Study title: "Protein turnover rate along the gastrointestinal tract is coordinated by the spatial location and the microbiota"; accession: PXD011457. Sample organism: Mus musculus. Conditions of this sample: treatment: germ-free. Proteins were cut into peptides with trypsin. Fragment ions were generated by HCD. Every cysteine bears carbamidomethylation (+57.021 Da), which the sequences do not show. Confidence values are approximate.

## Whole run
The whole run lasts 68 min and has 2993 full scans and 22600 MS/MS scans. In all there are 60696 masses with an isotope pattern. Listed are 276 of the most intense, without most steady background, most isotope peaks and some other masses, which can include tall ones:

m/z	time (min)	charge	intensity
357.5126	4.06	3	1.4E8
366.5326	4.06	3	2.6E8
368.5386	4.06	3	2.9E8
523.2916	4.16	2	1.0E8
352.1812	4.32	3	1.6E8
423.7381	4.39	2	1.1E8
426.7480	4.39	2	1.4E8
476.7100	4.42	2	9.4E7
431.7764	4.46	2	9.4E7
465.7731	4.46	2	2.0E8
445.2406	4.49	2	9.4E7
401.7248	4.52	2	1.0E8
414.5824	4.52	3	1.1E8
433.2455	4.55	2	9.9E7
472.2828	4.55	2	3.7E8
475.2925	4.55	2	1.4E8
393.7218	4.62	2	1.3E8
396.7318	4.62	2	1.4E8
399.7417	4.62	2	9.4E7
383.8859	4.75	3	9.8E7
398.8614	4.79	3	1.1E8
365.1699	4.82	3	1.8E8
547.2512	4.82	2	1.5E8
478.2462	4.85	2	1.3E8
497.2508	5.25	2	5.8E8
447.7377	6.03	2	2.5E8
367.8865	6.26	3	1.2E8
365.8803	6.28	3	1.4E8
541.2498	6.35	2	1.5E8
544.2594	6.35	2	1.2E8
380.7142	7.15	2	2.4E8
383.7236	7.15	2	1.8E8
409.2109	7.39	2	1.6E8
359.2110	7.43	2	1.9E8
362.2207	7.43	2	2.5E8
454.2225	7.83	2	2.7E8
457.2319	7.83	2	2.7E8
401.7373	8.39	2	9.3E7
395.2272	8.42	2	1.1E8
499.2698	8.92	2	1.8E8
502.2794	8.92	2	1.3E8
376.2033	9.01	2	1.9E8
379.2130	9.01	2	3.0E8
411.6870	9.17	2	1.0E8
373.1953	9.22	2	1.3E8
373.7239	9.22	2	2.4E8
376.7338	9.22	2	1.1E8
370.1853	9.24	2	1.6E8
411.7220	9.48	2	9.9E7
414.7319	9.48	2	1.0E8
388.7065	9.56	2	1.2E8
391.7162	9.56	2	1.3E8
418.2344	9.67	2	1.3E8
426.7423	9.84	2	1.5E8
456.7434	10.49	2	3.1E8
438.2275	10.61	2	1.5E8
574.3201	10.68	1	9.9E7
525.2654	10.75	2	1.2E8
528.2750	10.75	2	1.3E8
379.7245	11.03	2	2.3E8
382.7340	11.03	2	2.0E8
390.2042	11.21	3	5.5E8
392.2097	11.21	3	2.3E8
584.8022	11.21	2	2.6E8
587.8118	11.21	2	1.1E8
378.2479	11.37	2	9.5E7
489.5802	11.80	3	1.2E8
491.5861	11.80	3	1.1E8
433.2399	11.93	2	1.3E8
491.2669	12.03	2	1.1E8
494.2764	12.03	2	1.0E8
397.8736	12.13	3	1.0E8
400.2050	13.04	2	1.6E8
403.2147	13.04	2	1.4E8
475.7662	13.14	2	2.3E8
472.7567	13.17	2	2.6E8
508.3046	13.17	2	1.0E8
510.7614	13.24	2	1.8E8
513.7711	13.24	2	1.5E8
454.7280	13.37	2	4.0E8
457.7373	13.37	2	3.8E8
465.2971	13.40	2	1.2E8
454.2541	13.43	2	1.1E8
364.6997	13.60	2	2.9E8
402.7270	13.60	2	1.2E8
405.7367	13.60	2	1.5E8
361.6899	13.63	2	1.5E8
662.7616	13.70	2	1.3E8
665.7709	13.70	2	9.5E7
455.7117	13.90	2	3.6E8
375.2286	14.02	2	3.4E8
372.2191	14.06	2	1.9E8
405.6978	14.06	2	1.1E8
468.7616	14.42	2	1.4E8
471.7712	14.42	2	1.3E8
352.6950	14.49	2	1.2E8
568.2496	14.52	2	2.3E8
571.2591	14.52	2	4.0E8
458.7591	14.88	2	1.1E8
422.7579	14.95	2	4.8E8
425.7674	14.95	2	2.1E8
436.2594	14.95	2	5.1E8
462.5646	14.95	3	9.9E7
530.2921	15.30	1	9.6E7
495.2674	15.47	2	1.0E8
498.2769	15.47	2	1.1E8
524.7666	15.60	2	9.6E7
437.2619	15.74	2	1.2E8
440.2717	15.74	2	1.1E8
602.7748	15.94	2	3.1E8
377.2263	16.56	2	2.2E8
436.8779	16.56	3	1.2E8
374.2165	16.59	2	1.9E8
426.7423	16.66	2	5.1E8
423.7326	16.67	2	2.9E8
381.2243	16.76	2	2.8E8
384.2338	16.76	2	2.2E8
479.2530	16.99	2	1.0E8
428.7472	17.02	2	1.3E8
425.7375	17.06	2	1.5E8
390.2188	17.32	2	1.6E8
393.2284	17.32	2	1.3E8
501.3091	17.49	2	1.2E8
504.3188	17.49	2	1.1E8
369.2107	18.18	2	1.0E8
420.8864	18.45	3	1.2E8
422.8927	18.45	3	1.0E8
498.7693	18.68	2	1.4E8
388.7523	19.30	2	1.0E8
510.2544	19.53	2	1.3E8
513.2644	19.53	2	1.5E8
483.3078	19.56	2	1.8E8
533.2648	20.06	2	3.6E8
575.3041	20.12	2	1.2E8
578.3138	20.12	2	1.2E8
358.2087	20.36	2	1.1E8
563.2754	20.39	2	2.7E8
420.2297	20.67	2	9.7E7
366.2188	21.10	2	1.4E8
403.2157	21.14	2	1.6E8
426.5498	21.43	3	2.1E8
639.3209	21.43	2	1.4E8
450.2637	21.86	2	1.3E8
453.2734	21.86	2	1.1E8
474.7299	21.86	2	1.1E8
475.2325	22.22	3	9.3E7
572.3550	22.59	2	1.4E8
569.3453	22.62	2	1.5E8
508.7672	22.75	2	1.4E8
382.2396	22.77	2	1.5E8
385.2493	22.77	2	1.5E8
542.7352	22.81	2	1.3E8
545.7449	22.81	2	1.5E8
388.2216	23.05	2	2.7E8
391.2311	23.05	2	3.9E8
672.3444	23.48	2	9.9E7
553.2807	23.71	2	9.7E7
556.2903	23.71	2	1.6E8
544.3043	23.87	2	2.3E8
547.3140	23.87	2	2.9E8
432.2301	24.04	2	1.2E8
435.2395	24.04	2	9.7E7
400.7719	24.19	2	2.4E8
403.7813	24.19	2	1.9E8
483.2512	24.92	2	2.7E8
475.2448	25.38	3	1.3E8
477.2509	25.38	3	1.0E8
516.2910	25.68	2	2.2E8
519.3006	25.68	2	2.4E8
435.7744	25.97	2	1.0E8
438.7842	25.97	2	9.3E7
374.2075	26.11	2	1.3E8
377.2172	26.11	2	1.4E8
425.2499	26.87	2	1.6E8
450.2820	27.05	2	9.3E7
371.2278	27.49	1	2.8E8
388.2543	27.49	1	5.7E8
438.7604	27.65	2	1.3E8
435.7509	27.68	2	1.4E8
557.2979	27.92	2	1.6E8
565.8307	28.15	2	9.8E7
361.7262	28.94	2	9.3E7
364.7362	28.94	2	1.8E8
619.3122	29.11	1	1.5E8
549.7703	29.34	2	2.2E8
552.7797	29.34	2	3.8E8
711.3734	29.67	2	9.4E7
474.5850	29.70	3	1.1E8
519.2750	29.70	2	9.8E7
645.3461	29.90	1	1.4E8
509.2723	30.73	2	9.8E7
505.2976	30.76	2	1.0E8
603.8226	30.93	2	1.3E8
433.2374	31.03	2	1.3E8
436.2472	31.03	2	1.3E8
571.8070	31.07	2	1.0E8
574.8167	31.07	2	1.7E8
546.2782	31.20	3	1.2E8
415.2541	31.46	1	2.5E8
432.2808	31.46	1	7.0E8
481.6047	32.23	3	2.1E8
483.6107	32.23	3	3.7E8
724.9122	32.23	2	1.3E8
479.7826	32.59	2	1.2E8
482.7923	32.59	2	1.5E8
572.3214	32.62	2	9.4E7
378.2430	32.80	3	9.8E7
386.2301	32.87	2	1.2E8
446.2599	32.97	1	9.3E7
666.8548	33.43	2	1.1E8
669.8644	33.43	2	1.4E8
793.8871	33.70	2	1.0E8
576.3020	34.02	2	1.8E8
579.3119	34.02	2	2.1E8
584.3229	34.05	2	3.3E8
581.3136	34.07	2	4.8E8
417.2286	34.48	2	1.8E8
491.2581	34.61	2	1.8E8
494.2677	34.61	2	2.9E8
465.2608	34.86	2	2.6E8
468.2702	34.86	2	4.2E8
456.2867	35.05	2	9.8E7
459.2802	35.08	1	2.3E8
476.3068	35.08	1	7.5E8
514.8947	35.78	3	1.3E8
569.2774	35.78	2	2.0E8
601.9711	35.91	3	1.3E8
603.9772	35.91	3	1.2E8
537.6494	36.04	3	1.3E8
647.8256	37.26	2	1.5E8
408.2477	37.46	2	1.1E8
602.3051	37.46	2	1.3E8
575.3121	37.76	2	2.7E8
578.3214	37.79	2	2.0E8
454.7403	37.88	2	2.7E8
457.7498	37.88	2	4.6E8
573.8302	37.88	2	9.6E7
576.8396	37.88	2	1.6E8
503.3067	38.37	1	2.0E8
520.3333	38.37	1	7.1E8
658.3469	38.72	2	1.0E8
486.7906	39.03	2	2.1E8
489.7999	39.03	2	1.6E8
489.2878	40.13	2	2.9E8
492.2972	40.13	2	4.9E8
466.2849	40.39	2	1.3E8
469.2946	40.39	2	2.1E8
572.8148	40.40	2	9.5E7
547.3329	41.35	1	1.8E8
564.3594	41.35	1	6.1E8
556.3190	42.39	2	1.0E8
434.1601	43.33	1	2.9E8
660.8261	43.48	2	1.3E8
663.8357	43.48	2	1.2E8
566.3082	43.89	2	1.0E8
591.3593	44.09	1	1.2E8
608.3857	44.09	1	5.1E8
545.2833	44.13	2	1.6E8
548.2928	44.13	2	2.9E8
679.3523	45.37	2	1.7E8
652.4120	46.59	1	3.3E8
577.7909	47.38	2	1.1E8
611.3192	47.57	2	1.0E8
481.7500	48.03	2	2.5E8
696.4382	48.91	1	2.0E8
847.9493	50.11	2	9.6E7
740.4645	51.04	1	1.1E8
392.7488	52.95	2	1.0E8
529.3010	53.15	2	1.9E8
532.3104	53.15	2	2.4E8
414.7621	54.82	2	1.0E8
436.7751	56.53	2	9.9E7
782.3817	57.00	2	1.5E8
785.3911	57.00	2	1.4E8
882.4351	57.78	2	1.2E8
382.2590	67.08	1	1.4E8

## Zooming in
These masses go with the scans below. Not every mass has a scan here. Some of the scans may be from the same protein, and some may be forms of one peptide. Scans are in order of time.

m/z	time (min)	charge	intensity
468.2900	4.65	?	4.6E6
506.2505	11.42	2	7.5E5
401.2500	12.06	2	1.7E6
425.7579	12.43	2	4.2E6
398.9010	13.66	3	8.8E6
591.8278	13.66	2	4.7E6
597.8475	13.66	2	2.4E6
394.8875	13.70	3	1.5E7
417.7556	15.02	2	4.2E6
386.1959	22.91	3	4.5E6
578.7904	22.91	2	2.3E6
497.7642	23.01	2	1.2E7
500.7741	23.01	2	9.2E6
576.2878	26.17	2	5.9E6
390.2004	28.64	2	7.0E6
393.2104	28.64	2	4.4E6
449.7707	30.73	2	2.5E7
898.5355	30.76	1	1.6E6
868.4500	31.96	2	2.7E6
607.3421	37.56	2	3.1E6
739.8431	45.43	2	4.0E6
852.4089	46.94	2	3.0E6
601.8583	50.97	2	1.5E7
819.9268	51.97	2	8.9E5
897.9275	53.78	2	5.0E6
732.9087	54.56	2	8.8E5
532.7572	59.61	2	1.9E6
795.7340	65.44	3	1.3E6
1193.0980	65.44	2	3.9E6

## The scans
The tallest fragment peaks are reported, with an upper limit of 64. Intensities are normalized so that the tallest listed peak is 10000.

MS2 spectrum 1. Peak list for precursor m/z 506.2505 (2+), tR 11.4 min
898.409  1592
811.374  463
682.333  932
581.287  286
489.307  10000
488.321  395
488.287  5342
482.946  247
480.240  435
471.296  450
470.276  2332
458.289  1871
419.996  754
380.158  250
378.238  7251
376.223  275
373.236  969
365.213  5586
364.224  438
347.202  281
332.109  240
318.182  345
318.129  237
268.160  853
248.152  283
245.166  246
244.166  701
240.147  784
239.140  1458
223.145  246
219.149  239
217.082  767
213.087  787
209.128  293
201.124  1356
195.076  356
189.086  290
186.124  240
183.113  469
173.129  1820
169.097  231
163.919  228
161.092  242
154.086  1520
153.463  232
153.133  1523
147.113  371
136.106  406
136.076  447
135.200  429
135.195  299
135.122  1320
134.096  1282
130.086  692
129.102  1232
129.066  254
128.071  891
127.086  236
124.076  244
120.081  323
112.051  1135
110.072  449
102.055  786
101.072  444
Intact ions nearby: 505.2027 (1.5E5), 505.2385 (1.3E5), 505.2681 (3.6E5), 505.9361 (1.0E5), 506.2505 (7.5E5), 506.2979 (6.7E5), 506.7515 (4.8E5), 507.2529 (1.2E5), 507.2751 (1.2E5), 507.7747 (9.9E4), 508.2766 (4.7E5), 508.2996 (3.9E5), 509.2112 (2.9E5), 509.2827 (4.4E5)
Matched peaks: 102.055 [E immonium], 135.122 [y1-18], 136.106 [y1-17], 153.133 [y1], 173.129 [a2], 183.113 [b2-18], 201.124 [b2], 268.160 [y2], 318.129 [internal SET], 347.202 [y3-18], 365.213 [y3], 480.240 [y4], 581.287 [y5], 682.333 [y6], 811.374 [y7], 898.409 [y8]
Putative peptide: LSETTDPDK(+6)
Probability correct: 0.99

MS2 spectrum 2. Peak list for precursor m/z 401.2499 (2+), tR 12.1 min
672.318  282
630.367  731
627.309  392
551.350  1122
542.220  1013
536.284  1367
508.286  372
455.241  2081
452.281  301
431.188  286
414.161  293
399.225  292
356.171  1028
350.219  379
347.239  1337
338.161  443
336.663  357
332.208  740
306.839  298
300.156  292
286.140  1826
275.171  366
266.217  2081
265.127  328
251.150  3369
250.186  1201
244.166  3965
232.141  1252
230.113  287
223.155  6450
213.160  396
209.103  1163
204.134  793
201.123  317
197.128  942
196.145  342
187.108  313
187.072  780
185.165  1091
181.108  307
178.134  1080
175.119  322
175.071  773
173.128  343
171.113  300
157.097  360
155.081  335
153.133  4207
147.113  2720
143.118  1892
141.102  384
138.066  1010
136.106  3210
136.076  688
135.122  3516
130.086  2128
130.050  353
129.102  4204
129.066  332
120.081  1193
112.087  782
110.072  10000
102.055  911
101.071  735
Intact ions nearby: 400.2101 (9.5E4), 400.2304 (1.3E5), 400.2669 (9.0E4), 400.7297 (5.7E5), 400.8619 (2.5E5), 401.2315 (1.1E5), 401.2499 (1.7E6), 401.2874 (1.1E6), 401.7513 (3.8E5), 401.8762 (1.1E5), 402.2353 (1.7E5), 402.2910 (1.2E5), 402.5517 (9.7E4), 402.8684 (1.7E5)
Matched peaks: 102.055 [E immonium], 110.072 [H immonium], 129.102 [internal VG-28], 135.122 [y1-18], 136.106 [y1-17], 153.133 [y1], 157.097 [internal VG], 185.165 [internal IV-28], 187.072 [internal GE], 213.160 [internal IV], 223.155 [a2], 251.150 [b2], 266.217 [y2], 286.140 [internal VGE], 300.156 [internal GEI], 332.208 [b3-18], 350.219 [b3], 399.225 [internal IVGE], 452.281 [y4], 508.286 [a5], 536.284 [b5], 551.350 [y5]
Putative peptide: HIVGEIK(+6)
Probability correct: 0.90

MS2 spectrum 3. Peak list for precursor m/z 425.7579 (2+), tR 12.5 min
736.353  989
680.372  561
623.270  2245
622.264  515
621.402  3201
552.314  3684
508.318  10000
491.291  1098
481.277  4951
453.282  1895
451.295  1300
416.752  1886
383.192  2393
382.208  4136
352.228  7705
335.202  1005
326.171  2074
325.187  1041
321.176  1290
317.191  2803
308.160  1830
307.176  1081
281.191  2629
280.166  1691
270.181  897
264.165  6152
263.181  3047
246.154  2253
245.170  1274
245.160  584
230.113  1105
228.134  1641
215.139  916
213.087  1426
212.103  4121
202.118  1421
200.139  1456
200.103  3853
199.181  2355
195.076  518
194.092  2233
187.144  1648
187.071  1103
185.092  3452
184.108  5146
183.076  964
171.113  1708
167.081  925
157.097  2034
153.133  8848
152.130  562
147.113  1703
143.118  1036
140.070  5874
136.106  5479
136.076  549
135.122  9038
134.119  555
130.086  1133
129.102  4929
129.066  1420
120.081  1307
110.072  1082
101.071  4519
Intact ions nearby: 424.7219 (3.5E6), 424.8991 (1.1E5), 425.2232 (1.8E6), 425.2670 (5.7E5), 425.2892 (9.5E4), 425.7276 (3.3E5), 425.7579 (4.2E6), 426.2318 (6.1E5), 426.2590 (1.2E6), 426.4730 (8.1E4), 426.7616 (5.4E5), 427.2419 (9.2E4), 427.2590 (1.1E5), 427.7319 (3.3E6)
Matched peaks: 101.071 [a1], 129.102 [internal GV-28], 135.122 [y1-18], 136.106 [y1-17], 143.118 [internal LG-28], 153.133 [y1], 157.097 [internal GV], 171.113 [internal LG], 187.144 [internal TL-28], 200.103 [internal AQ], 202.118 [a2], 212.103 [b2-18], 213.087 [b2-17], 215.139 [internal TL], 228.134 [internal GVA], 230.113 [b2], 263.181 [y2-18], 264.165 [y2-17], 270.181 [internal LGV], 281.191 [y2], 325.187 [b3-18], 326.171 [b3-17], 335.202 [y3-17], 352.228 [y3], 382.208 [b4-18], 383.192 [b4-17], 416.752 [precursor-18(2+)], 451.295 [y4], 481.277 [b5-18], 491.291 [y5-17], 508.318 [y5], 552.314 [b6-18], 621.402 [y6], 680.372 [b7-18]
Putative peptide: QTLGVAQK(+6)
Probability correct: 0.99

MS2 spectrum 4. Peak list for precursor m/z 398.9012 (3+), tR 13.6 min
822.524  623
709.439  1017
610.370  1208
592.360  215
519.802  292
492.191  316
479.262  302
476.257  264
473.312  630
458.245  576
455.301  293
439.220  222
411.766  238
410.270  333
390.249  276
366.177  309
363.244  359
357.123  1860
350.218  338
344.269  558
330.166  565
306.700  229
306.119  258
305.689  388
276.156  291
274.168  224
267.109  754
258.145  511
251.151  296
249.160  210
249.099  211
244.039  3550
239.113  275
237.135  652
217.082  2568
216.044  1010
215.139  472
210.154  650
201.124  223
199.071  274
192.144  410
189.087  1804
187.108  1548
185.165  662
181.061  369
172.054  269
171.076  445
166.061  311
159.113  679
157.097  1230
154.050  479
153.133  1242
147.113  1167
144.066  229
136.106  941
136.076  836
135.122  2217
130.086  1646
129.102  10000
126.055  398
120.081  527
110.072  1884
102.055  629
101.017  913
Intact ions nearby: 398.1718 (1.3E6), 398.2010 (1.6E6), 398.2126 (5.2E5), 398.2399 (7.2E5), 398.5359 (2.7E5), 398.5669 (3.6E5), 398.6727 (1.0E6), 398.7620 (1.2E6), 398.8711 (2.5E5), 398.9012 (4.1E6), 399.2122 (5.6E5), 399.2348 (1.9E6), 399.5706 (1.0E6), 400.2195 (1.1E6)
Matched peaks: 102.055 [E immonium], 110.072 [H immonium], 129.102 [a2], 135.122 [y1-18], 136.106 [y1-17], 153.133 [y1], 157.097 [b2], 305.689 [y5(2+)], 330.166 [internal SEI], 344.269 [y3], 350.218 [internal IVH], 366.177 [internal VHE], 411.766 [y7(2+)], 455.301 [y4-18], 458.245 [internal HEGK(+6)], 473.312 [y4], 479.262 [internal EIVH], 519.802 [y9(2+)], 592.360 [y5-18], 610.370 [y5], 709.439 [y6], 822.524 [y7]
Putative peptide: GVSEIVHEGK(+6)K(+6)
Probability correct: 0.98

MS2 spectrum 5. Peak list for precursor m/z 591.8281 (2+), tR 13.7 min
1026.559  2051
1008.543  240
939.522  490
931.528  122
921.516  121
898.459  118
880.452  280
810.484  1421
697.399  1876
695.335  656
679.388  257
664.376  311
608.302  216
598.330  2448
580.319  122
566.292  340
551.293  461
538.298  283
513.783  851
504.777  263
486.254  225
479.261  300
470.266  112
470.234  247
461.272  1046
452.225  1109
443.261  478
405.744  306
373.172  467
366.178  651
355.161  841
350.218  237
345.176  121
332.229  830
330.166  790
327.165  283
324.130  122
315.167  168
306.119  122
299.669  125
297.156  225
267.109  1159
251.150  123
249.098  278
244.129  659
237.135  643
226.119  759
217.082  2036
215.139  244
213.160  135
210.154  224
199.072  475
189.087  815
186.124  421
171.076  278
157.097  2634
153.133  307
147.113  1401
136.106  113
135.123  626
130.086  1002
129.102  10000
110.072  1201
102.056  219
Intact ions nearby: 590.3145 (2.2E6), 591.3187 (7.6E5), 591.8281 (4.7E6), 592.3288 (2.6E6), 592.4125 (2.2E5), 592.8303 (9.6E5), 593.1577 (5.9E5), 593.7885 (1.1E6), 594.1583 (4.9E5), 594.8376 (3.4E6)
Compared with scan 4, the neutral mass is about 12.04 Da lighter. The peaks in common include scan 4's b2. Shifted by that mass, divided by the ion's charge: scan 4's y3 to 332.229, y4 to 461.272, y5 to 598.330, y5(2+) to 299.669, y6 to 697.399.
Matched peaks: 102.056 [E immonium], 110.072 [H immonium], 129.102 [a2], 130.086 [y1-17], 147.113 [y1], 157.097 [b2], 186.124 [internal GK], 189.087 [internal SE-28], 199.072 [internal SE-18], 213.160 [internal IV], 217.082 [internal SE], 226.119 [b3-18], 237.135 [internal VH], 244.129 [b3], 249.098 [internal HE-18], 267.109 [internal HE], 297.156 [internal EGK-18], 299.669 [y5(2+)], 306.119 [internal HEG-18], 315.167 [internal EGK], 324.130 [internal HEG], 330.166 [internal SEI], 332.229 [y3], 345.176 [a4], 350.218 [internal IVH], 355.161 [b4-18], 366.178 [internal VHE], 373.172 [b4], 405.744 [y7(2+)], 443.261 [y4-18], 452.225 [internal HEGK], 461.272 [y4], 470.266 [y8(2+)], 479.261 [internal EIVH], 486.254 [b5], 504.777 [y9-18(2+)], 513.783 [y9(2+)], 580.319 [y5-18], 598.330 [y5], 679.388 [y6-18], 697.399 [y6], 810.484 [y7], 921.516 [y8-18], 939.522 [y8], 1008.543 [y9-18], 1026.559 [y9]
Putative peptide: GVSEIVHEGKK
Probability correct: 0.99

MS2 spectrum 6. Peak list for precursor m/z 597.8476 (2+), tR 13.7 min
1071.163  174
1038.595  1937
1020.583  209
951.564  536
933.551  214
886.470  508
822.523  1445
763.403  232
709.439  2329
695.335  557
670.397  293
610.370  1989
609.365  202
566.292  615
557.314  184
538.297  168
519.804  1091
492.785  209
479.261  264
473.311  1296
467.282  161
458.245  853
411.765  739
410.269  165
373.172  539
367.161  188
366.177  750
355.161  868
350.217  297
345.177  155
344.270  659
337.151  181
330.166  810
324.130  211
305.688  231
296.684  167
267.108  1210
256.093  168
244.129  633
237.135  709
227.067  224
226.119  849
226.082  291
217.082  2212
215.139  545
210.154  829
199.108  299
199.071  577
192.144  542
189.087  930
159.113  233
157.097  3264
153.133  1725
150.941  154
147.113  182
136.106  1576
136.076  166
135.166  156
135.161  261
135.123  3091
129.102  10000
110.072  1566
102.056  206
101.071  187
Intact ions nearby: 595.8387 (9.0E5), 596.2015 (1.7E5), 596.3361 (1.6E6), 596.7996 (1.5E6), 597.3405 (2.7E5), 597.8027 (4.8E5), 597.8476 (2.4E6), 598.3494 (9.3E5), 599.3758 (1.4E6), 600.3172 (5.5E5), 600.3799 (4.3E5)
Same neutral mass as scan 4, in a different charge state and at about the same time. Recurring here: scan 4's y3, y4, y5, y5(2+), y6, y7, y7(2+) and y9(2+).
Matched peaks: 102.056 [E immonium], 110.072 [H immonium], 129.102 [a2], 135.123 [y1-18], 136.106 [y1-17], 153.133 [y1], 157.097 [b2], 189.087 [internal SE-28], 192.144 [internal GK(+6)], 199.071 [internal SE-18], 217.082 [internal SE], 226.119 [b3-18], 237.135 [internal VH], 244.129 [b3], 267.108 [internal HE], 296.684 [y5-18(2+)], 305.688 [y5(2+)], 324.130 [internal HEG], 330.166 [internal SEI], 344.270 [y3], 345.177 [a4], 350.217 [internal IVH], 355.161 [b4-18], 366.177 [internal VHE], 373.172 [b4], 411.765 [y7(2+)], 458.245 [internal HEGK(+6)], 467.282 [y8-18(2+)], 473.311 [y4], 479.261 [internal EIVH], 519.804 [y9(2+)], 610.370 [y5], 709.439 [y6], 822.523 [y7], 933.551 [y8-18], 951.564 [y8], 1020.583 [y9-18], 1038.595 [y9]
Putative peptide: GVSEIVHEGK(+6)K(+6)
Probability correct: 0.98

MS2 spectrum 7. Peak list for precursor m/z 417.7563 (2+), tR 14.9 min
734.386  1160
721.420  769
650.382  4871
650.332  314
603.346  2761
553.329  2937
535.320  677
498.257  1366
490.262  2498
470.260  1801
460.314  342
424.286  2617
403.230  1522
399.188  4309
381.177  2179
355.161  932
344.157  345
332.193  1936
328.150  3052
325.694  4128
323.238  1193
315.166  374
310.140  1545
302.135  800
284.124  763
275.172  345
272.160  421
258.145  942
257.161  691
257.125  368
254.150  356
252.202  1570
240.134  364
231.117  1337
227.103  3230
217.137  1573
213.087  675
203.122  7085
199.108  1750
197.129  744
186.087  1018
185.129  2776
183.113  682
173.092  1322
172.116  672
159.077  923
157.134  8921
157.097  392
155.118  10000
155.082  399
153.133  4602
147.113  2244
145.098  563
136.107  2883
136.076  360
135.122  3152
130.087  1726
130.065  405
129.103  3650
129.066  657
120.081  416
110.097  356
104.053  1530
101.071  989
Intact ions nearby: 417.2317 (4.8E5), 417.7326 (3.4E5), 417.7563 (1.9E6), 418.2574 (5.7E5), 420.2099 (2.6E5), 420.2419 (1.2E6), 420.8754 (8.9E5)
Matched peaks: 135.122 [y1-18], 136.107 [y1-17], 153.133 [y1], 157.134 [a2], 185.129 [b2], 252.202 [y2], 254.150 [internal TAV-18], 272.160 [internal TAV], 284.124 [internal ETA-18], 302.135 [internal ETA], 310.140 [internal PET-18], 323.238 [y3], 325.694 [y6(2+)], 328.150 [internal PET], 399.188 [internal APET], 424.286 [y4], 498.257 [internal PETAV], 535.320 [y5-18], 553.329 [y5], 650.382 [y6], 721.420 [y7]
Putative peptide: IAPETAVK(+6)
Probability correct: 0.99

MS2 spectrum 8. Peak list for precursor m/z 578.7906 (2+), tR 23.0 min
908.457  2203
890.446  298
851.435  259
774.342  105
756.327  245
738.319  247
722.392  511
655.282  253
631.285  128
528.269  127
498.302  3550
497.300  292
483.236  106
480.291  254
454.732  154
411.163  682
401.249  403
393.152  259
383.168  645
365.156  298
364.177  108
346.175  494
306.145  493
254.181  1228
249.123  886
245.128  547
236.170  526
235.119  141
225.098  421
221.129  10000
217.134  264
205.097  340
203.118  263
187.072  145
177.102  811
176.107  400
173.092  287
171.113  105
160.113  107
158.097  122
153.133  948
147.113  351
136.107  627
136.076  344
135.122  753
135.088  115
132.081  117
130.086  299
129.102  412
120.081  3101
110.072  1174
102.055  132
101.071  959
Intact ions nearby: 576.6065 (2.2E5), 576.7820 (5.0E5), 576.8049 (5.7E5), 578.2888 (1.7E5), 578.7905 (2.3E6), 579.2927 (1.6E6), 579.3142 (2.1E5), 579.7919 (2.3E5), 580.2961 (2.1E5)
Matched peaks: 102.055 [E immonium], 110.072 [H immonium], 120.081 [F immonium], 135.122 [y1-18], 136.107 [y1-17], 153.133 [y1], 177.102 [internal FG-28], 187.072 [internal GE], 205.097 [internal FG], 217.134 [internal PF-28], 221.129 [a2], 225.098 [internal SH], 235.119 [internal HP], 236.170 [y2-18], 245.128 [internal PF], 249.123 [b2], 254.181 [y2], 306.145 [b3], 346.175 [internal PFT], 401.249 [y3], 411.163 [internal GESH], 454.732 [y8(2+)], 480.291 [y4-18], 483.236 [internal HPFT], 498.302 [y4], 528.269 [y9(2+)], 722.392 [y6], 738.319 [b7-18], 756.327 [b7], 851.435 [y7], 890.446 [y8-18], 908.457 [y8]
Putative peptide: TFGESHPFTK(+6)
Probability correct: 0.99

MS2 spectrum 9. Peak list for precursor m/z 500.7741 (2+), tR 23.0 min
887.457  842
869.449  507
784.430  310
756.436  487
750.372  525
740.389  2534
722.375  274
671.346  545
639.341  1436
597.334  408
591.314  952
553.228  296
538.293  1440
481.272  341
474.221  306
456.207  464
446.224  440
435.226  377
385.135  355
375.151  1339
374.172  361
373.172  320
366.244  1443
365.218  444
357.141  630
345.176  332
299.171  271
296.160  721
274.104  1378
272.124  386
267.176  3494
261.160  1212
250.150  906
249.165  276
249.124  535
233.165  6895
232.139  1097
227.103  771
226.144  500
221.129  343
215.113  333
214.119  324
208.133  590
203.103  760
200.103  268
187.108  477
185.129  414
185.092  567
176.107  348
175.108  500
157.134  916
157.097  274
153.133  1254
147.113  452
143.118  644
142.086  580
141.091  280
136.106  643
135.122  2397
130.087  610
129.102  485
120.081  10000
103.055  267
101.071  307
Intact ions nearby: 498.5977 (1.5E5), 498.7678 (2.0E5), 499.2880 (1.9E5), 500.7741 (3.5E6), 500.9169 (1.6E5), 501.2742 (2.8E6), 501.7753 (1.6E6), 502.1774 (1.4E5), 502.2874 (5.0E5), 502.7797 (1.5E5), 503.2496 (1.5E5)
Matched peaks: 120.081 [F immonium], 135.122 [y1-18], 136.106 [y1-17], 153.133 [y1], 175.108 [internal TT-28], 185.092 [internal TT-18], 203.103 [internal TT], 214.119 [internal VN], 221.129 [internal FT-28], 233.165 [a2], 249.124 [internal FT], 249.165 [y2-18], 250.150 [y2-17], 261.160 [b2], 267.176 [y2], 272.124 [internal GDV], 274.104 [internal TGD], 366.244 [y3], 373.172 [internal TGDV], 375.151 [internal TTGD], 435.226 [y8-18(2+)], 481.272 [y4], 538.293 [y5], 639.341 [y6], 722.375 [y7-18], 740.389 [y7], 869.449 [y8-18], 887.457 [y8]
Putative peptide: IFTTGDVNK(+6)
Probability correct: 0.99

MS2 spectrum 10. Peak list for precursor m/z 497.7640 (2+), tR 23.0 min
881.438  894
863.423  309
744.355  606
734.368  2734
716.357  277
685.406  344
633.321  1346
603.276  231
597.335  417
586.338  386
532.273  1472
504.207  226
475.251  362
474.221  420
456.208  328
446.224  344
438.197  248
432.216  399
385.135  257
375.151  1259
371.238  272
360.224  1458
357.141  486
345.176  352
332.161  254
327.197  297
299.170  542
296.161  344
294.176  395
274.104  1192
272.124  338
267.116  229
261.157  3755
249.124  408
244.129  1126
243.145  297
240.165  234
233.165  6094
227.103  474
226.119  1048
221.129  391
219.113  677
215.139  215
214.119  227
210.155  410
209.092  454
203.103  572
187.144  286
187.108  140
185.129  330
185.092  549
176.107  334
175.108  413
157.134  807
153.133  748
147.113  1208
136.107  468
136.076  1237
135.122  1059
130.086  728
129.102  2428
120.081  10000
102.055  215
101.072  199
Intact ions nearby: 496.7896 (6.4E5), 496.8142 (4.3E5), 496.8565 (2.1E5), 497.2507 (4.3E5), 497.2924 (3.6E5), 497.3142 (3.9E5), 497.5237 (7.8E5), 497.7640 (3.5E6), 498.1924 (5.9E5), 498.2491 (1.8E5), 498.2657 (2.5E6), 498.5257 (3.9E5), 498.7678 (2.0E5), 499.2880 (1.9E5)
Compared with scan 9, this peptide measures about 6.02 Da lighter. Recurring here: scan 9's b2. Shifted by that mass: scan 9's y1 to 147.113, y3 to 360.224, y4 to 475.251, y5 to 532.273, y6 to 633.321.
Matched peaks: 120.081 [F immonium], 129.102 [y1-18], 130.086 [y1-17], 147.113 [y1], 175.108 [internal TT-28], 185.092 [internal TT-18], 203.103 [internal TT], 214.119 [internal VN], 221.129 [internal FT-28], 233.165 [a2], 243.145 [y2-18], 244.129 [y2-17], 249.124 [internal FT], 261.157 [b2], 272.124 [internal GDV], 274.104 [internal TGD], 360.224 [y3], 375.151 [internal TTGD], 432.216 [y8-18(2+)], 475.251 [y4], 532.273 [y5], 633.321 [y6], 716.357 [b7-18], 734.368 [b7], 863.423 [y8-18], 881.438 [y8]
Putative peptide: IFTTGDVNK
Probability correct: 0.99

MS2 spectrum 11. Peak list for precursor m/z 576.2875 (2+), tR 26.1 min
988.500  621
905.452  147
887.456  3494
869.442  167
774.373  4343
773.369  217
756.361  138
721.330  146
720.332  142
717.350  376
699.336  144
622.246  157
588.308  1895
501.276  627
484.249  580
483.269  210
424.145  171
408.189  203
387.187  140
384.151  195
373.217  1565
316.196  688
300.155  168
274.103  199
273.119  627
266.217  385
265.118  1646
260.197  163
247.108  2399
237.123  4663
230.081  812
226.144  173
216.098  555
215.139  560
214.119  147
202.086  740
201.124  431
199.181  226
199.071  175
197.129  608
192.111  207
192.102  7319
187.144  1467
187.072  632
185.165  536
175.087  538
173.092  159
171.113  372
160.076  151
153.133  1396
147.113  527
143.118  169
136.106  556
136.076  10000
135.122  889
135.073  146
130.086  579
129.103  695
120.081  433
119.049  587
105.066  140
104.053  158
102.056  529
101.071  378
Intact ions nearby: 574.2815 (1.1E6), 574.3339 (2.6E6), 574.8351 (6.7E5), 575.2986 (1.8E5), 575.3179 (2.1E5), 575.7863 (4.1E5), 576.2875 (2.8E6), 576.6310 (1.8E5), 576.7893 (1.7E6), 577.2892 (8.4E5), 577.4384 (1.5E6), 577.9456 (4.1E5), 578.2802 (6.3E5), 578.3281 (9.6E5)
Matched peaks: 101.071 [Q immonium], 102.056 [E immonium], 135.122 [y1-18], 136.076 [Y immonium], 136.106 [y1-17], 143.118 [internal LG-28], 153.133 [y1], 171.113 [internal LG], 187.072 [internal GE], 187.144 [internal TL-28], 197.129 [internal TL-18], 215.139 [internal TL], 216.098 [internal SQ], 237.123 [a2], 247.108 [b2-18], 265.118 [b2], 273.119 [internal SQG], 274.103 [internal GES], 300.155 [internal LGE], 316.196 [y2], 373.217 [y3], 387.187 [internal LGES], 483.269 [y4-18], 484.249 [y4-17], 501.276 [y4], 588.308 [y5], 699.336 [y6-18], 717.350 [y6], 756.361 [y7-18], 774.373 [y7], 869.442 [y8-18], 887.456 [y8], 988.500 [y9]
Putative peptide: YTLGESQGYK(+6)
Probability correct: 0.99

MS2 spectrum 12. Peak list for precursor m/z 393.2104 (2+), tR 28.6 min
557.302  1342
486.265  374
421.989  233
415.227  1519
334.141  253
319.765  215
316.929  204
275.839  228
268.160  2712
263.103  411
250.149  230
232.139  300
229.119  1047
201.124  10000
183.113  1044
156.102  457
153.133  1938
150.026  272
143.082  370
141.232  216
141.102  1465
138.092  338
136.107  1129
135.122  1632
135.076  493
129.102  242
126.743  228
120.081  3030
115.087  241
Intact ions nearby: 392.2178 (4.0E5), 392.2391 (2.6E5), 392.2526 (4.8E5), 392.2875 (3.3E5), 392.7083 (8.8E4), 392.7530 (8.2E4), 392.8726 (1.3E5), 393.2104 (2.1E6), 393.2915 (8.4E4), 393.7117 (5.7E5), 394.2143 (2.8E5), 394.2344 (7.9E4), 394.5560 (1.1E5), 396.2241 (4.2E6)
Matched peaks: 115.087 [internal AA-28], 120.081 [F immonium], 135.122 [y1-18], 136.107 [y1-17], 143.082 [internal AA], 153.133 [y1], 201.124 [a2], 229.119 [b2], 250.149 [y2-18], 263.103 [internal FD], 268.160 [y2], 334.141 [internal AFD], 415.227 [y3], 486.265 [y4], 557.302 [y5]
Putative peptide: DLAAFDK(+6)
Probability correct: 0.70
Could also be: DIAAFDK(+6), probability 0.30
The sequence fits with Ile and with Leu.

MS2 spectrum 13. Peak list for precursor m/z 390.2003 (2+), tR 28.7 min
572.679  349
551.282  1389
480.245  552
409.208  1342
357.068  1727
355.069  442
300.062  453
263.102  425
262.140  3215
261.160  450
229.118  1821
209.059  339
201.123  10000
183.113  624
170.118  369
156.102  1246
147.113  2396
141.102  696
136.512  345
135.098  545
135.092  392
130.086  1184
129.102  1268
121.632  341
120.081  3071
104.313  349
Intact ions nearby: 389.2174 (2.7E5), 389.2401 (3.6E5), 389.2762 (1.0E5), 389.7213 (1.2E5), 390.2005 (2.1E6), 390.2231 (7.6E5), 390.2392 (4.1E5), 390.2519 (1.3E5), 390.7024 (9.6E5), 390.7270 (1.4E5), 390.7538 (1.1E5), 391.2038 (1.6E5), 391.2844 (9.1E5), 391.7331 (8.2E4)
Matched peaks: 120.081 [F immonium], 129.102 [y1-18], 130.086 [y1-17], 147.113 [y1], 201.123 [a2], 229.118 [b2], 262.140 [y2], 263.102 [internal FD], 409.208 [y3], 480.245 [y4], 551.282 [y5]
Putative peptide: DLAAFDK
Probability correct: 0.65
Could also be: DIAAFDK, probability 0.30
The sequence fits with Ile and with Leu.

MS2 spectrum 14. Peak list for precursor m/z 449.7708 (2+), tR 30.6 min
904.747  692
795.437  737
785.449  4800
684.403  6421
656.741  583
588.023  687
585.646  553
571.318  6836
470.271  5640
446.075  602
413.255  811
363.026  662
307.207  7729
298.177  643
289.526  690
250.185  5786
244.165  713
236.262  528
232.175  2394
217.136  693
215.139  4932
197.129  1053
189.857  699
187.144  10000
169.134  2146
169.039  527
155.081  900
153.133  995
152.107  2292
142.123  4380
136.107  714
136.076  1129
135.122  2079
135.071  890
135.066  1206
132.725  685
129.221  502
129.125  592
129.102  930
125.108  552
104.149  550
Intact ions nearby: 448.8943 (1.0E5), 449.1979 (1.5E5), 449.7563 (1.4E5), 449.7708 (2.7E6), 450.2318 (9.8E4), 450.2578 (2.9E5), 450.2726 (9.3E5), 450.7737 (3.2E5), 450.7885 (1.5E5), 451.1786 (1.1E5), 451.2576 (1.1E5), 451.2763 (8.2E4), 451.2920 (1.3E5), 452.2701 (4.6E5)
Matched peaks: 135.122 [y1-18], 136.076 [Y immonium], 136.107 [y1-17], 153.133 [y1], 155.081 [internal GP], 187.144 [a2], 197.129 [b2-18], 215.139 [b2], 232.175 [y2-18], 250.185 [y2], 307.207 [y3], 470.271 [y4], 571.318 [y5], 684.403 [y6], 785.449 [y7]
Putative peptide: LTITYGPK(+6)
Probability correct: 0.99

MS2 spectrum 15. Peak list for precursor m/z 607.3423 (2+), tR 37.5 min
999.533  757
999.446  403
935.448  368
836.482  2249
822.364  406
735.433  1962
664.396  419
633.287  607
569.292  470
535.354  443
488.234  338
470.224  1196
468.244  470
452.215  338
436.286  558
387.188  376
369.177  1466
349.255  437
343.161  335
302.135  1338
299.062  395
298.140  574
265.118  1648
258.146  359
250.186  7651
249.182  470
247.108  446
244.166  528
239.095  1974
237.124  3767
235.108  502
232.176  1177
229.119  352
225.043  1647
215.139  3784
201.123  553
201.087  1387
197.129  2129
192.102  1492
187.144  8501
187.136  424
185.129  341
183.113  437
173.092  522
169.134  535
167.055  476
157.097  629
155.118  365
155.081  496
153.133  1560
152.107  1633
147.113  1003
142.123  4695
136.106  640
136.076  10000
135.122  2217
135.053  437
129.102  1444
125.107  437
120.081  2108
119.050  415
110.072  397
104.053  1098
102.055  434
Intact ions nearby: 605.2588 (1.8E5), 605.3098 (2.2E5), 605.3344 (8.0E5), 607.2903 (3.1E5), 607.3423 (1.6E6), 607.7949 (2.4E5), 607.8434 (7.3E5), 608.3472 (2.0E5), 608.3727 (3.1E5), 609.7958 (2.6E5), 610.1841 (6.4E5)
Matched peaks: 102.055 [E immonium], 135.122 [y1-18], 136.076 [Y immonium], 136.106 [y1-17], 153.133 [y1], 155.081 [internal TA-18], 173.092 [internal TA], 187.144 [a2], 197.129 [b2-18], 201.087 [internal AE], 201.123 [internal EV-28], 215.139 [b2], 229.119 [internal EV], 232.176 [y2-18], 237.124 [internal TY-28], 247.108 [internal TY-18], 250.186 [y2], 265.118 [internal TY], 302.135 [internal TAE], 349.255 [y3], 387.188 [internal AEVS], 436.286 [y4], 535.354 [y5], 664.396 [y6], 735.433 [y7], 836.482 [y8]
Putative peptide: LTYTAEVSVPK(+6)
Probability correct: 0.99

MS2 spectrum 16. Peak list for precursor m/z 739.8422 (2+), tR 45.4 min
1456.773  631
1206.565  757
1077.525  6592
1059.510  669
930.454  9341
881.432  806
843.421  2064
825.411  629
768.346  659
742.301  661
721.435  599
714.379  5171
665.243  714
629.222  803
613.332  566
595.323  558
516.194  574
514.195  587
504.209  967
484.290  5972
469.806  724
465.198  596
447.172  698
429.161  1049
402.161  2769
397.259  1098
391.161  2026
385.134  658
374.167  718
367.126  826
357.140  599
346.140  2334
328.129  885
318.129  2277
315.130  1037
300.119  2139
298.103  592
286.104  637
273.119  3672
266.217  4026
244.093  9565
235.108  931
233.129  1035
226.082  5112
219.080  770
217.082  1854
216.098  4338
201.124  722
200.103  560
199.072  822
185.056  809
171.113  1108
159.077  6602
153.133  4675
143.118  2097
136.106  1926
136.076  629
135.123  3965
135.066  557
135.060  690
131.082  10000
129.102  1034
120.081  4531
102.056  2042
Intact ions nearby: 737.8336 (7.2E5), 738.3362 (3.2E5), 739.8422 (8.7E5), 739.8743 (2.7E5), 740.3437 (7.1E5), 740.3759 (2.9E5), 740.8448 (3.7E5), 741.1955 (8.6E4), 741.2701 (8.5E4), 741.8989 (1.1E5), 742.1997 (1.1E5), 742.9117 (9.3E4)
Matched peaks: 102.056 [E immonium], 120.081 [F immonium], 131.082 [a2], 135.123 [y1-18], 136.106 [y1-17], 153.133 [y1], 159.077 [b2], 199.072 [internal SE-18], 216.098 [internal NE-28], 217.082 [internal SE], 219.080 [internal SM], 226.082 [internal NE-18], 235.108 [internal FS], 244.093 [internal NE], 266.217 [y2], 273.119 [b3], 300.119 [internal SET-18], 315.130 [internal ANE], 318.129 [internal SET], 374.167 [a4], 385.134 [b4-17], 391.161 [internal NEF], 397.259 [y3], 402.161 [b4], 447.172 [internal SETE], 465.198 [internal FSET], 484.290 [y4], 595.323 [y5-18], 613.332 [y5], 714.379 [y6], 825.411 [y7-18], 843.421 [y7], 930.454 [y8], 1059.510 [y9-18], 1077.525 [y9], 1206.565 [y10]
Putative peptide: SANEFSETESMLK(+6)
Probability correct: 0.99

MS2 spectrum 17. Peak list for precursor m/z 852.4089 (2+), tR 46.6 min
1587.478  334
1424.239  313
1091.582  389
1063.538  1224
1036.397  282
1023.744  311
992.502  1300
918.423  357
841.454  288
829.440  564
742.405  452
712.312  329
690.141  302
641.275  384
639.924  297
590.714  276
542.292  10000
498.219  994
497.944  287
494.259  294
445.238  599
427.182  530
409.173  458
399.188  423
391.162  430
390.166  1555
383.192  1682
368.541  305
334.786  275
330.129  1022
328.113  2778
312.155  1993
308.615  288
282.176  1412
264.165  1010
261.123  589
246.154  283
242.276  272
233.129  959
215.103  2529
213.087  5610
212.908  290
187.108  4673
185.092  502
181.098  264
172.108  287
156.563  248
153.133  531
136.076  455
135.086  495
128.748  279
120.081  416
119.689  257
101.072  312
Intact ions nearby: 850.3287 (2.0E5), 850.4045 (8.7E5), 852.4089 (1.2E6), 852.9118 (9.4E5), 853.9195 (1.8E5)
Matched peaks: 136.076 [Y immonium], 153.133 [y1], 185.092 [internal DP-28], 187.108 [a2], 213.087 [internal DP], 215.103 [b2], 233.129 [internal PY-28], 261.123 [internal PY], 264.165 [y2-18], 282.176 [y2], 312.155 [internal VDP], 328.113 [internal DPD], 330.129 [b3], 383.192 [internal PDVA], 390.166 [internal PYE], 399.188 [a4], 409.173 [b4-18], 427.182 [b4], 445.238 [y3], 542.292 [y4], 641.275 [b6], 712.312 [b7], 742.405 [y6], 829.440 [y7], 992.502 [y8], 1063.538 [y9]
Putative peptide: DVDPDVAYSSIPYEK(+6)
Probability correct: 0.99

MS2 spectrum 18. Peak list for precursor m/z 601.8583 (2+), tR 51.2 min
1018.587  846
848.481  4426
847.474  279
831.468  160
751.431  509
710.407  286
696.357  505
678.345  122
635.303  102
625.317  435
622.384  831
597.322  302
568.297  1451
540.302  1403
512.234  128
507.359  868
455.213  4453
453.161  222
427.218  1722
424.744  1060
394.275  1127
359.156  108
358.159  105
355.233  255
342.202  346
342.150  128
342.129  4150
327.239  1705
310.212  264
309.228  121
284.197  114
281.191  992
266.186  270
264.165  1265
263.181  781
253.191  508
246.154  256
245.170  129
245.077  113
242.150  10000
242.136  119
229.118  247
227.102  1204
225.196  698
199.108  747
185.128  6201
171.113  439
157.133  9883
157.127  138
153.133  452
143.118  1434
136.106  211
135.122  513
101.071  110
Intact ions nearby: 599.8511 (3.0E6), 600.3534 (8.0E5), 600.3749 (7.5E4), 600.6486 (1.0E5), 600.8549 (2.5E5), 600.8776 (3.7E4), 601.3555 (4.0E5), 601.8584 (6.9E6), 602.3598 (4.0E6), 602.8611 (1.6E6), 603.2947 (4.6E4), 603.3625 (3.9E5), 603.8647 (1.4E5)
Matched peaks: 101.071 [Q immonium], 135.122 [y1-18], 136.106 [y1-17], 143.118 [internal IG-28], 153.133 [y1], 157.133 [a2], 171.113 [internal IG], 185.128 [b2], 199.108 [internal PE-28], 227.102 [internal PE], 229.118 [internal DL], 242.150 [b3], 245.077 [internal ED], 263.181 [y2-18], 264.165 [y2-17], 281.191 [y2], 284.197 [internal IGL], 327.239 [a4], 342.129 [internal PED], 342.202 [internal DLI], 355.233 [b4], 358.159 [internal EDL], 394.275 [y3], 424.744 [y7(2+)], 455.213 [internal LPED], 507.359 [y4], 568.297 [internal PEDLI], 622.384 [y5], 678.345 [b7-18], 696.357 [b7], 751.431 [y6], 848.481 [y7], 1018.587 [y9]
Putative peptide: AIGLPEDLIQK(+6)
Probability correct: 0.99

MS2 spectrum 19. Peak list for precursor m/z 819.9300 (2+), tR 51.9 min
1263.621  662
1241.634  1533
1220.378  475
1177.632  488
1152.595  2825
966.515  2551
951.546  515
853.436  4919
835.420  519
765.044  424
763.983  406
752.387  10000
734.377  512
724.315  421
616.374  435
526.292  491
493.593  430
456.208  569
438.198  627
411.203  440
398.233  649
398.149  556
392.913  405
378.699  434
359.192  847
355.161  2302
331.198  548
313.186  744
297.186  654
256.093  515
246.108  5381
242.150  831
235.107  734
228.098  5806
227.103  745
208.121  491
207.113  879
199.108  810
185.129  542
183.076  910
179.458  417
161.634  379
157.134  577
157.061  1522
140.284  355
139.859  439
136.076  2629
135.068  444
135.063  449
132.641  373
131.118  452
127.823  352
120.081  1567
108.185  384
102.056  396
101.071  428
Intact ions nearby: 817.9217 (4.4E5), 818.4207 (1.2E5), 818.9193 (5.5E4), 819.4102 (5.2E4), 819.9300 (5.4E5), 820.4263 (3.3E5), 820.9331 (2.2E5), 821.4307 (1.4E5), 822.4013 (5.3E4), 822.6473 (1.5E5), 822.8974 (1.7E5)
Matched peaks: 101.071 [Q immonium], 102.056 [E immonium], 157.061 [b2-18], 157.134 [internal AL-28], 185.129 [internal AL], 199.108 [internal TP], 227.103 [internal PE], 228.098 [b3-18], 242.150 [internal LQ], 246.108 [b3], 297.186 [y3], 313.186 [internal ALQ], 331.198 [a4], 355.161 [internal PEQ], 359.192 [b4], 398.233 [y4], 456.208 [internal TPEQ], 526.292 [y5], 734.377 [y7-18], 752.387 [y7], 835.420 [y8-18], 853.436 [y8], 966.515 [y9], 1152.595 [y10], 1263.621 [y11-17]
Putative peptide: SSALQWLTPEQTSGK(+6)
Probability correct: 0.90

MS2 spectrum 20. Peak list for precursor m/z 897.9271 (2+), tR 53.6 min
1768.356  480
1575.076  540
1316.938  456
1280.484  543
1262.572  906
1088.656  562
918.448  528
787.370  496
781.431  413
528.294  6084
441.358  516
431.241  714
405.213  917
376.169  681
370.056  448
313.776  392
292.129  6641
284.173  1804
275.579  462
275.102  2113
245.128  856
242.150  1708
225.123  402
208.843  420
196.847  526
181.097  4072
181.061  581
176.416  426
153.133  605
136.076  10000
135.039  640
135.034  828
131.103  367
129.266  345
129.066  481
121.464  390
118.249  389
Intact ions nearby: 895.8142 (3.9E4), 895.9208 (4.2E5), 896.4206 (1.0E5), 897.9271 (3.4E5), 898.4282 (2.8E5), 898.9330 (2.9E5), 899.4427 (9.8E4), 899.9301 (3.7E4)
Matched peaks: 136.076 [Y immonium], 153.133 [y1], 242.150 [internal QL], 245.128 [internal PF], 275.102 [b2-17], 284.173 [y2], 292.129 [b2], 376.169 [internal PFM], 405.213 [b3], 431.241 [y3], 528.294 [y4], 918.448 [y7], 1262.572 [y10]
Putative peptide: YQLQSQENFEPFMK(+6)
Probability correct: 0.99

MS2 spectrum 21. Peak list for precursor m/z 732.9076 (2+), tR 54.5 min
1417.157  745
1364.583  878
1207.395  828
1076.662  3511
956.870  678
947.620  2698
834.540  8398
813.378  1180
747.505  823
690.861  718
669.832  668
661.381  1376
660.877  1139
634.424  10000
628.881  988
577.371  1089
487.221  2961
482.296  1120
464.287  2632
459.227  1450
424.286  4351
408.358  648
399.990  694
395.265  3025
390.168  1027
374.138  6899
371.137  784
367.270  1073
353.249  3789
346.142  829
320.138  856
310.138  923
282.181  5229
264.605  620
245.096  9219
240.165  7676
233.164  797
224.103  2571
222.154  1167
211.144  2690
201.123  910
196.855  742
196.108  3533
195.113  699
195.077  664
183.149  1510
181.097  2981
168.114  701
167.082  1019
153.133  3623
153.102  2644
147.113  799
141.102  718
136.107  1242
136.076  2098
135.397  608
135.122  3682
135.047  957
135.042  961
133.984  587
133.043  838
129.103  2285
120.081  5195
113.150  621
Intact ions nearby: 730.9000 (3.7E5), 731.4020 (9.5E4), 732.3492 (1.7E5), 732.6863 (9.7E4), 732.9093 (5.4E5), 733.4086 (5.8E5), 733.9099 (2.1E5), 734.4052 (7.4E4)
Matched peaks: 135.122 [y1-18], 136.107 [y1-17], 153.133 [y1], 222.154 [y2-18], 224.103 [b3-18], 240.165 [y2], 282.181 [internal PIA], 353.249 [y3], 371.137 [b4-18], 374.138 [internal PM(ox)E], 390.168 [internal M(ox)EI], 395.265 [internal LPIA], 424.286 [y4], 482.296 [internal PIALS], 487.221 [internal PM(ox)EI], 628.881 [y12-64(2+)], 634.424 [y6], 660.877 [y12(2+)], 661.381 [y12(2+) isotope], 747.505 [y7], 813.378 [b8-18], 834.540 [y8], 947.620 [y9], 1076.662 [y10]
Putative peptide: GSPM(ox)EISLPIALSK(+6)
Probability correct: 0.99

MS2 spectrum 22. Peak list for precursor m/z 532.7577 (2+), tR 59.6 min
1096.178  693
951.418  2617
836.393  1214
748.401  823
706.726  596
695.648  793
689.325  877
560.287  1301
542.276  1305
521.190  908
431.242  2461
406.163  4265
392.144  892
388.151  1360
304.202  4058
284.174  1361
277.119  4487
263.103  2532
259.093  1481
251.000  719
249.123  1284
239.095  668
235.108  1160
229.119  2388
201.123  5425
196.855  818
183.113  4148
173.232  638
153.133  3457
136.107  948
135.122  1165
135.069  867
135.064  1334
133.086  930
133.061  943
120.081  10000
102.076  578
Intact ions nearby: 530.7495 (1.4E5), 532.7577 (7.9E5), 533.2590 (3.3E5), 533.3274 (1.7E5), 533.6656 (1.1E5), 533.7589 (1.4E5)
Matched peaks: 120.081 [F immonium], 135.122 [y1-18], 136.107 [y1-17], 153.133 [y1], 201.123 [a2], 229.119 [b2], 235.108 [internal DF-28], 249.123 [internal FE-28], 259.093 [internal EE], 263.103 [internal DF], 277.119 [internal FE], 284.174 [y2], 388.151 [internal FEE-18], 392.144 [internal DFE], 406.163 [internal FEE], 431.242 [y3], 521.190 [internal DFEE], 542.276 [y4-18], 560.287 [y4], 689.325 [y5], 836.393 [y6], 951.418 [y7]
Putative peptide: LDFEEFMK(+6)
Probability correct: 0.99

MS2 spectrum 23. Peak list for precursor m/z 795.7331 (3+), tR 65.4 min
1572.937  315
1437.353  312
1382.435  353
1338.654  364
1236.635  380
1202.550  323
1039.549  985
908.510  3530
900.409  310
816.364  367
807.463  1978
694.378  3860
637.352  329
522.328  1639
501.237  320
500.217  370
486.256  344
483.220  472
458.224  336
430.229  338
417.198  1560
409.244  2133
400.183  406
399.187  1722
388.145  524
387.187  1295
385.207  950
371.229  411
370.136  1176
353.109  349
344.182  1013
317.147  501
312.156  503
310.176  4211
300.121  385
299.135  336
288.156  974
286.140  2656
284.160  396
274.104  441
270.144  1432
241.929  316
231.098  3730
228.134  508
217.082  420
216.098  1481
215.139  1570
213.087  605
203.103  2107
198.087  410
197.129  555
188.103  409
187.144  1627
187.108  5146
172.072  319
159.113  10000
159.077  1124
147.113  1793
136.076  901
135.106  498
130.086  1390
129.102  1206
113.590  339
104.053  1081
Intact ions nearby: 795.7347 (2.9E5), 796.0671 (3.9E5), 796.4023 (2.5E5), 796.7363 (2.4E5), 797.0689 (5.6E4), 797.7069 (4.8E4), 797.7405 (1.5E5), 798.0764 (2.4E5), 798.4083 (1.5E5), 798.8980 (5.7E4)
Matched peaks: 104.053 [M immonium], 129.102 [y1-18], 130.086 [y1-17], 136.076 [Y immonium], 147.113 [y1], 159.113 [a2], 172.072 [internal NG], 187.108 [b2], 187.144 [internal TI-28], 188.103 [internal TN-28], 197.129 [internal TI-18], 198.087 [internal TN-18], 203.103 [internal TE-28], 213.087 [internal TE-18], 215.139 [internal TI], 216.098 [internal TN], 217.082 [internal DT], 228.134 [internal LN], 231.098 [internal TE], 270.144 [b3-18], 274.104 [internal GDT], 286.140 [internal LGD], 288.156 [b3], 299.135 [internal TNT-18], 310.176 [y2], 317.147 [internal TNT], 344.182 [internal TEL], 385.207 [internal GDIV], 387.187 [internal GDTI], 388.145 [internal NGDT], 399.187 [b4-18], 400.183 [internal LNGD], 409.244 [y3], 417.198 [b4], 430.229 [internal TITN], 458.224 [internal TELN], 522.328 [y4], 637.352 [y5], 694.378 [y6], 807.463 [y7], 908.510 [y8], 1039.549 [y9], 1236.635 [y11-18], 1338.654 [y12-17]
Putative peptide: SVTELNGDTITNTMTLGDIVYK
Probability correct: 0.99

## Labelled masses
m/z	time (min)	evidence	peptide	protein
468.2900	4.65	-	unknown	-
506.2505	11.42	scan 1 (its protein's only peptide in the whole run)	LSETTDPDK(+6)	Cars1 (rests on one peptide)
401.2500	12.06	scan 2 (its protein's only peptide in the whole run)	HIVGEIK(+6)	Parp4 (rests on one peptide)
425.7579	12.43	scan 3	QTLGVAQK(+6)	Slc25a24
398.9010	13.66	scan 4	GVSEIVHEGK(+6)K(+6)	Fabp1
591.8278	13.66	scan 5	GVSEIVHEGKK	Fabp1
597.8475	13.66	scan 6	GVSEIVHEGK(+6)K(+6)	Fabp1
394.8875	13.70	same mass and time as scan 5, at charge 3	GVSEIVHEGKK	Fabp1
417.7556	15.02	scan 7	IAPETAVK(+6)	Slc25a24
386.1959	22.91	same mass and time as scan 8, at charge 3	TFGESHPFTK(+6)	Lta4h
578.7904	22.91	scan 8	TFGESHPFTK(+6)	Lta4h
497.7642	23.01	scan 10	IFTTGDVNK	Slc25a24
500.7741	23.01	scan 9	IFTTGDVNK(+6)	Slc25a24
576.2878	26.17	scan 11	YTLGESQGYK(+6)	Lta4h
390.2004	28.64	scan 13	DLAAFDK (I or L uncertain)	Lta4h (or a close relative)
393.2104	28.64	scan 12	DLAAFDK(+6) (I or L uncertain)	Lta4h (or a close relative)
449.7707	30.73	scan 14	LTITYGPK(+6)	Fabp1
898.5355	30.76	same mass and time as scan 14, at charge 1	LTITYGPK(+6)	Fabp1
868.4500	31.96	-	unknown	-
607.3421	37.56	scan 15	LTYTAEVSVPK(+6)	Lta4h
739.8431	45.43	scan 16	SANEFSETESMLK(+6)	Lta4h
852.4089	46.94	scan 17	DVDPDVAYSSIPYEK(+6)	Lta4h
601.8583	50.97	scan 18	AIGLPEDLIQK(+6)	Fabp1
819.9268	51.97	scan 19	SSALQWLTPEQTSGK(+6)	Lta4h
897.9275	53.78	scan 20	YQLQSQENFEPFMK(+6)	Fabp1
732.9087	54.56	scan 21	GSPM(ox)EISLPIALSK(+6)	Lta4h
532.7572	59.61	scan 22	LDFEEFMK(+6)	Slc25a24
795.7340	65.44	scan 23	SVTELNGDTITNTMTLGDIVYK	Fabp1
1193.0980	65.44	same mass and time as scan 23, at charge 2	SVTELNGDTITNTMTLGDIVYK	Fabp1

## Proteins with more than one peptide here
- Scans 3, 7, 9, 10 and 22: 4 peptides of Mitochondrial adenyl nucleotide antiporter SLC25A24 (Slc25a24, Q8BMD8). These scans cover residues 63-71, 75-82, 259-266 and 468-475 of its 475 residues.
- Scans 4, 5, 6, 14, 18, 20 and 23: 5 peptides of Fatty acid-binding protein, liver (Fabp1, P12710). These scans cover residues 7-31, 37-47, 50-57 and 100-121 of its 127 residues.
- Scans 8, 11, 12, 13, 15, 16, 17, 19 and 21: 8 peptides of Leukotriene A-4 hydrolase (Lta4h, P24527). These scans cover residues 74-97, 113-127, 155-165, 231-243, 356-365, 372-386 and 574-580 of its 611 residues. 1 of the peptides could also come from a close relative.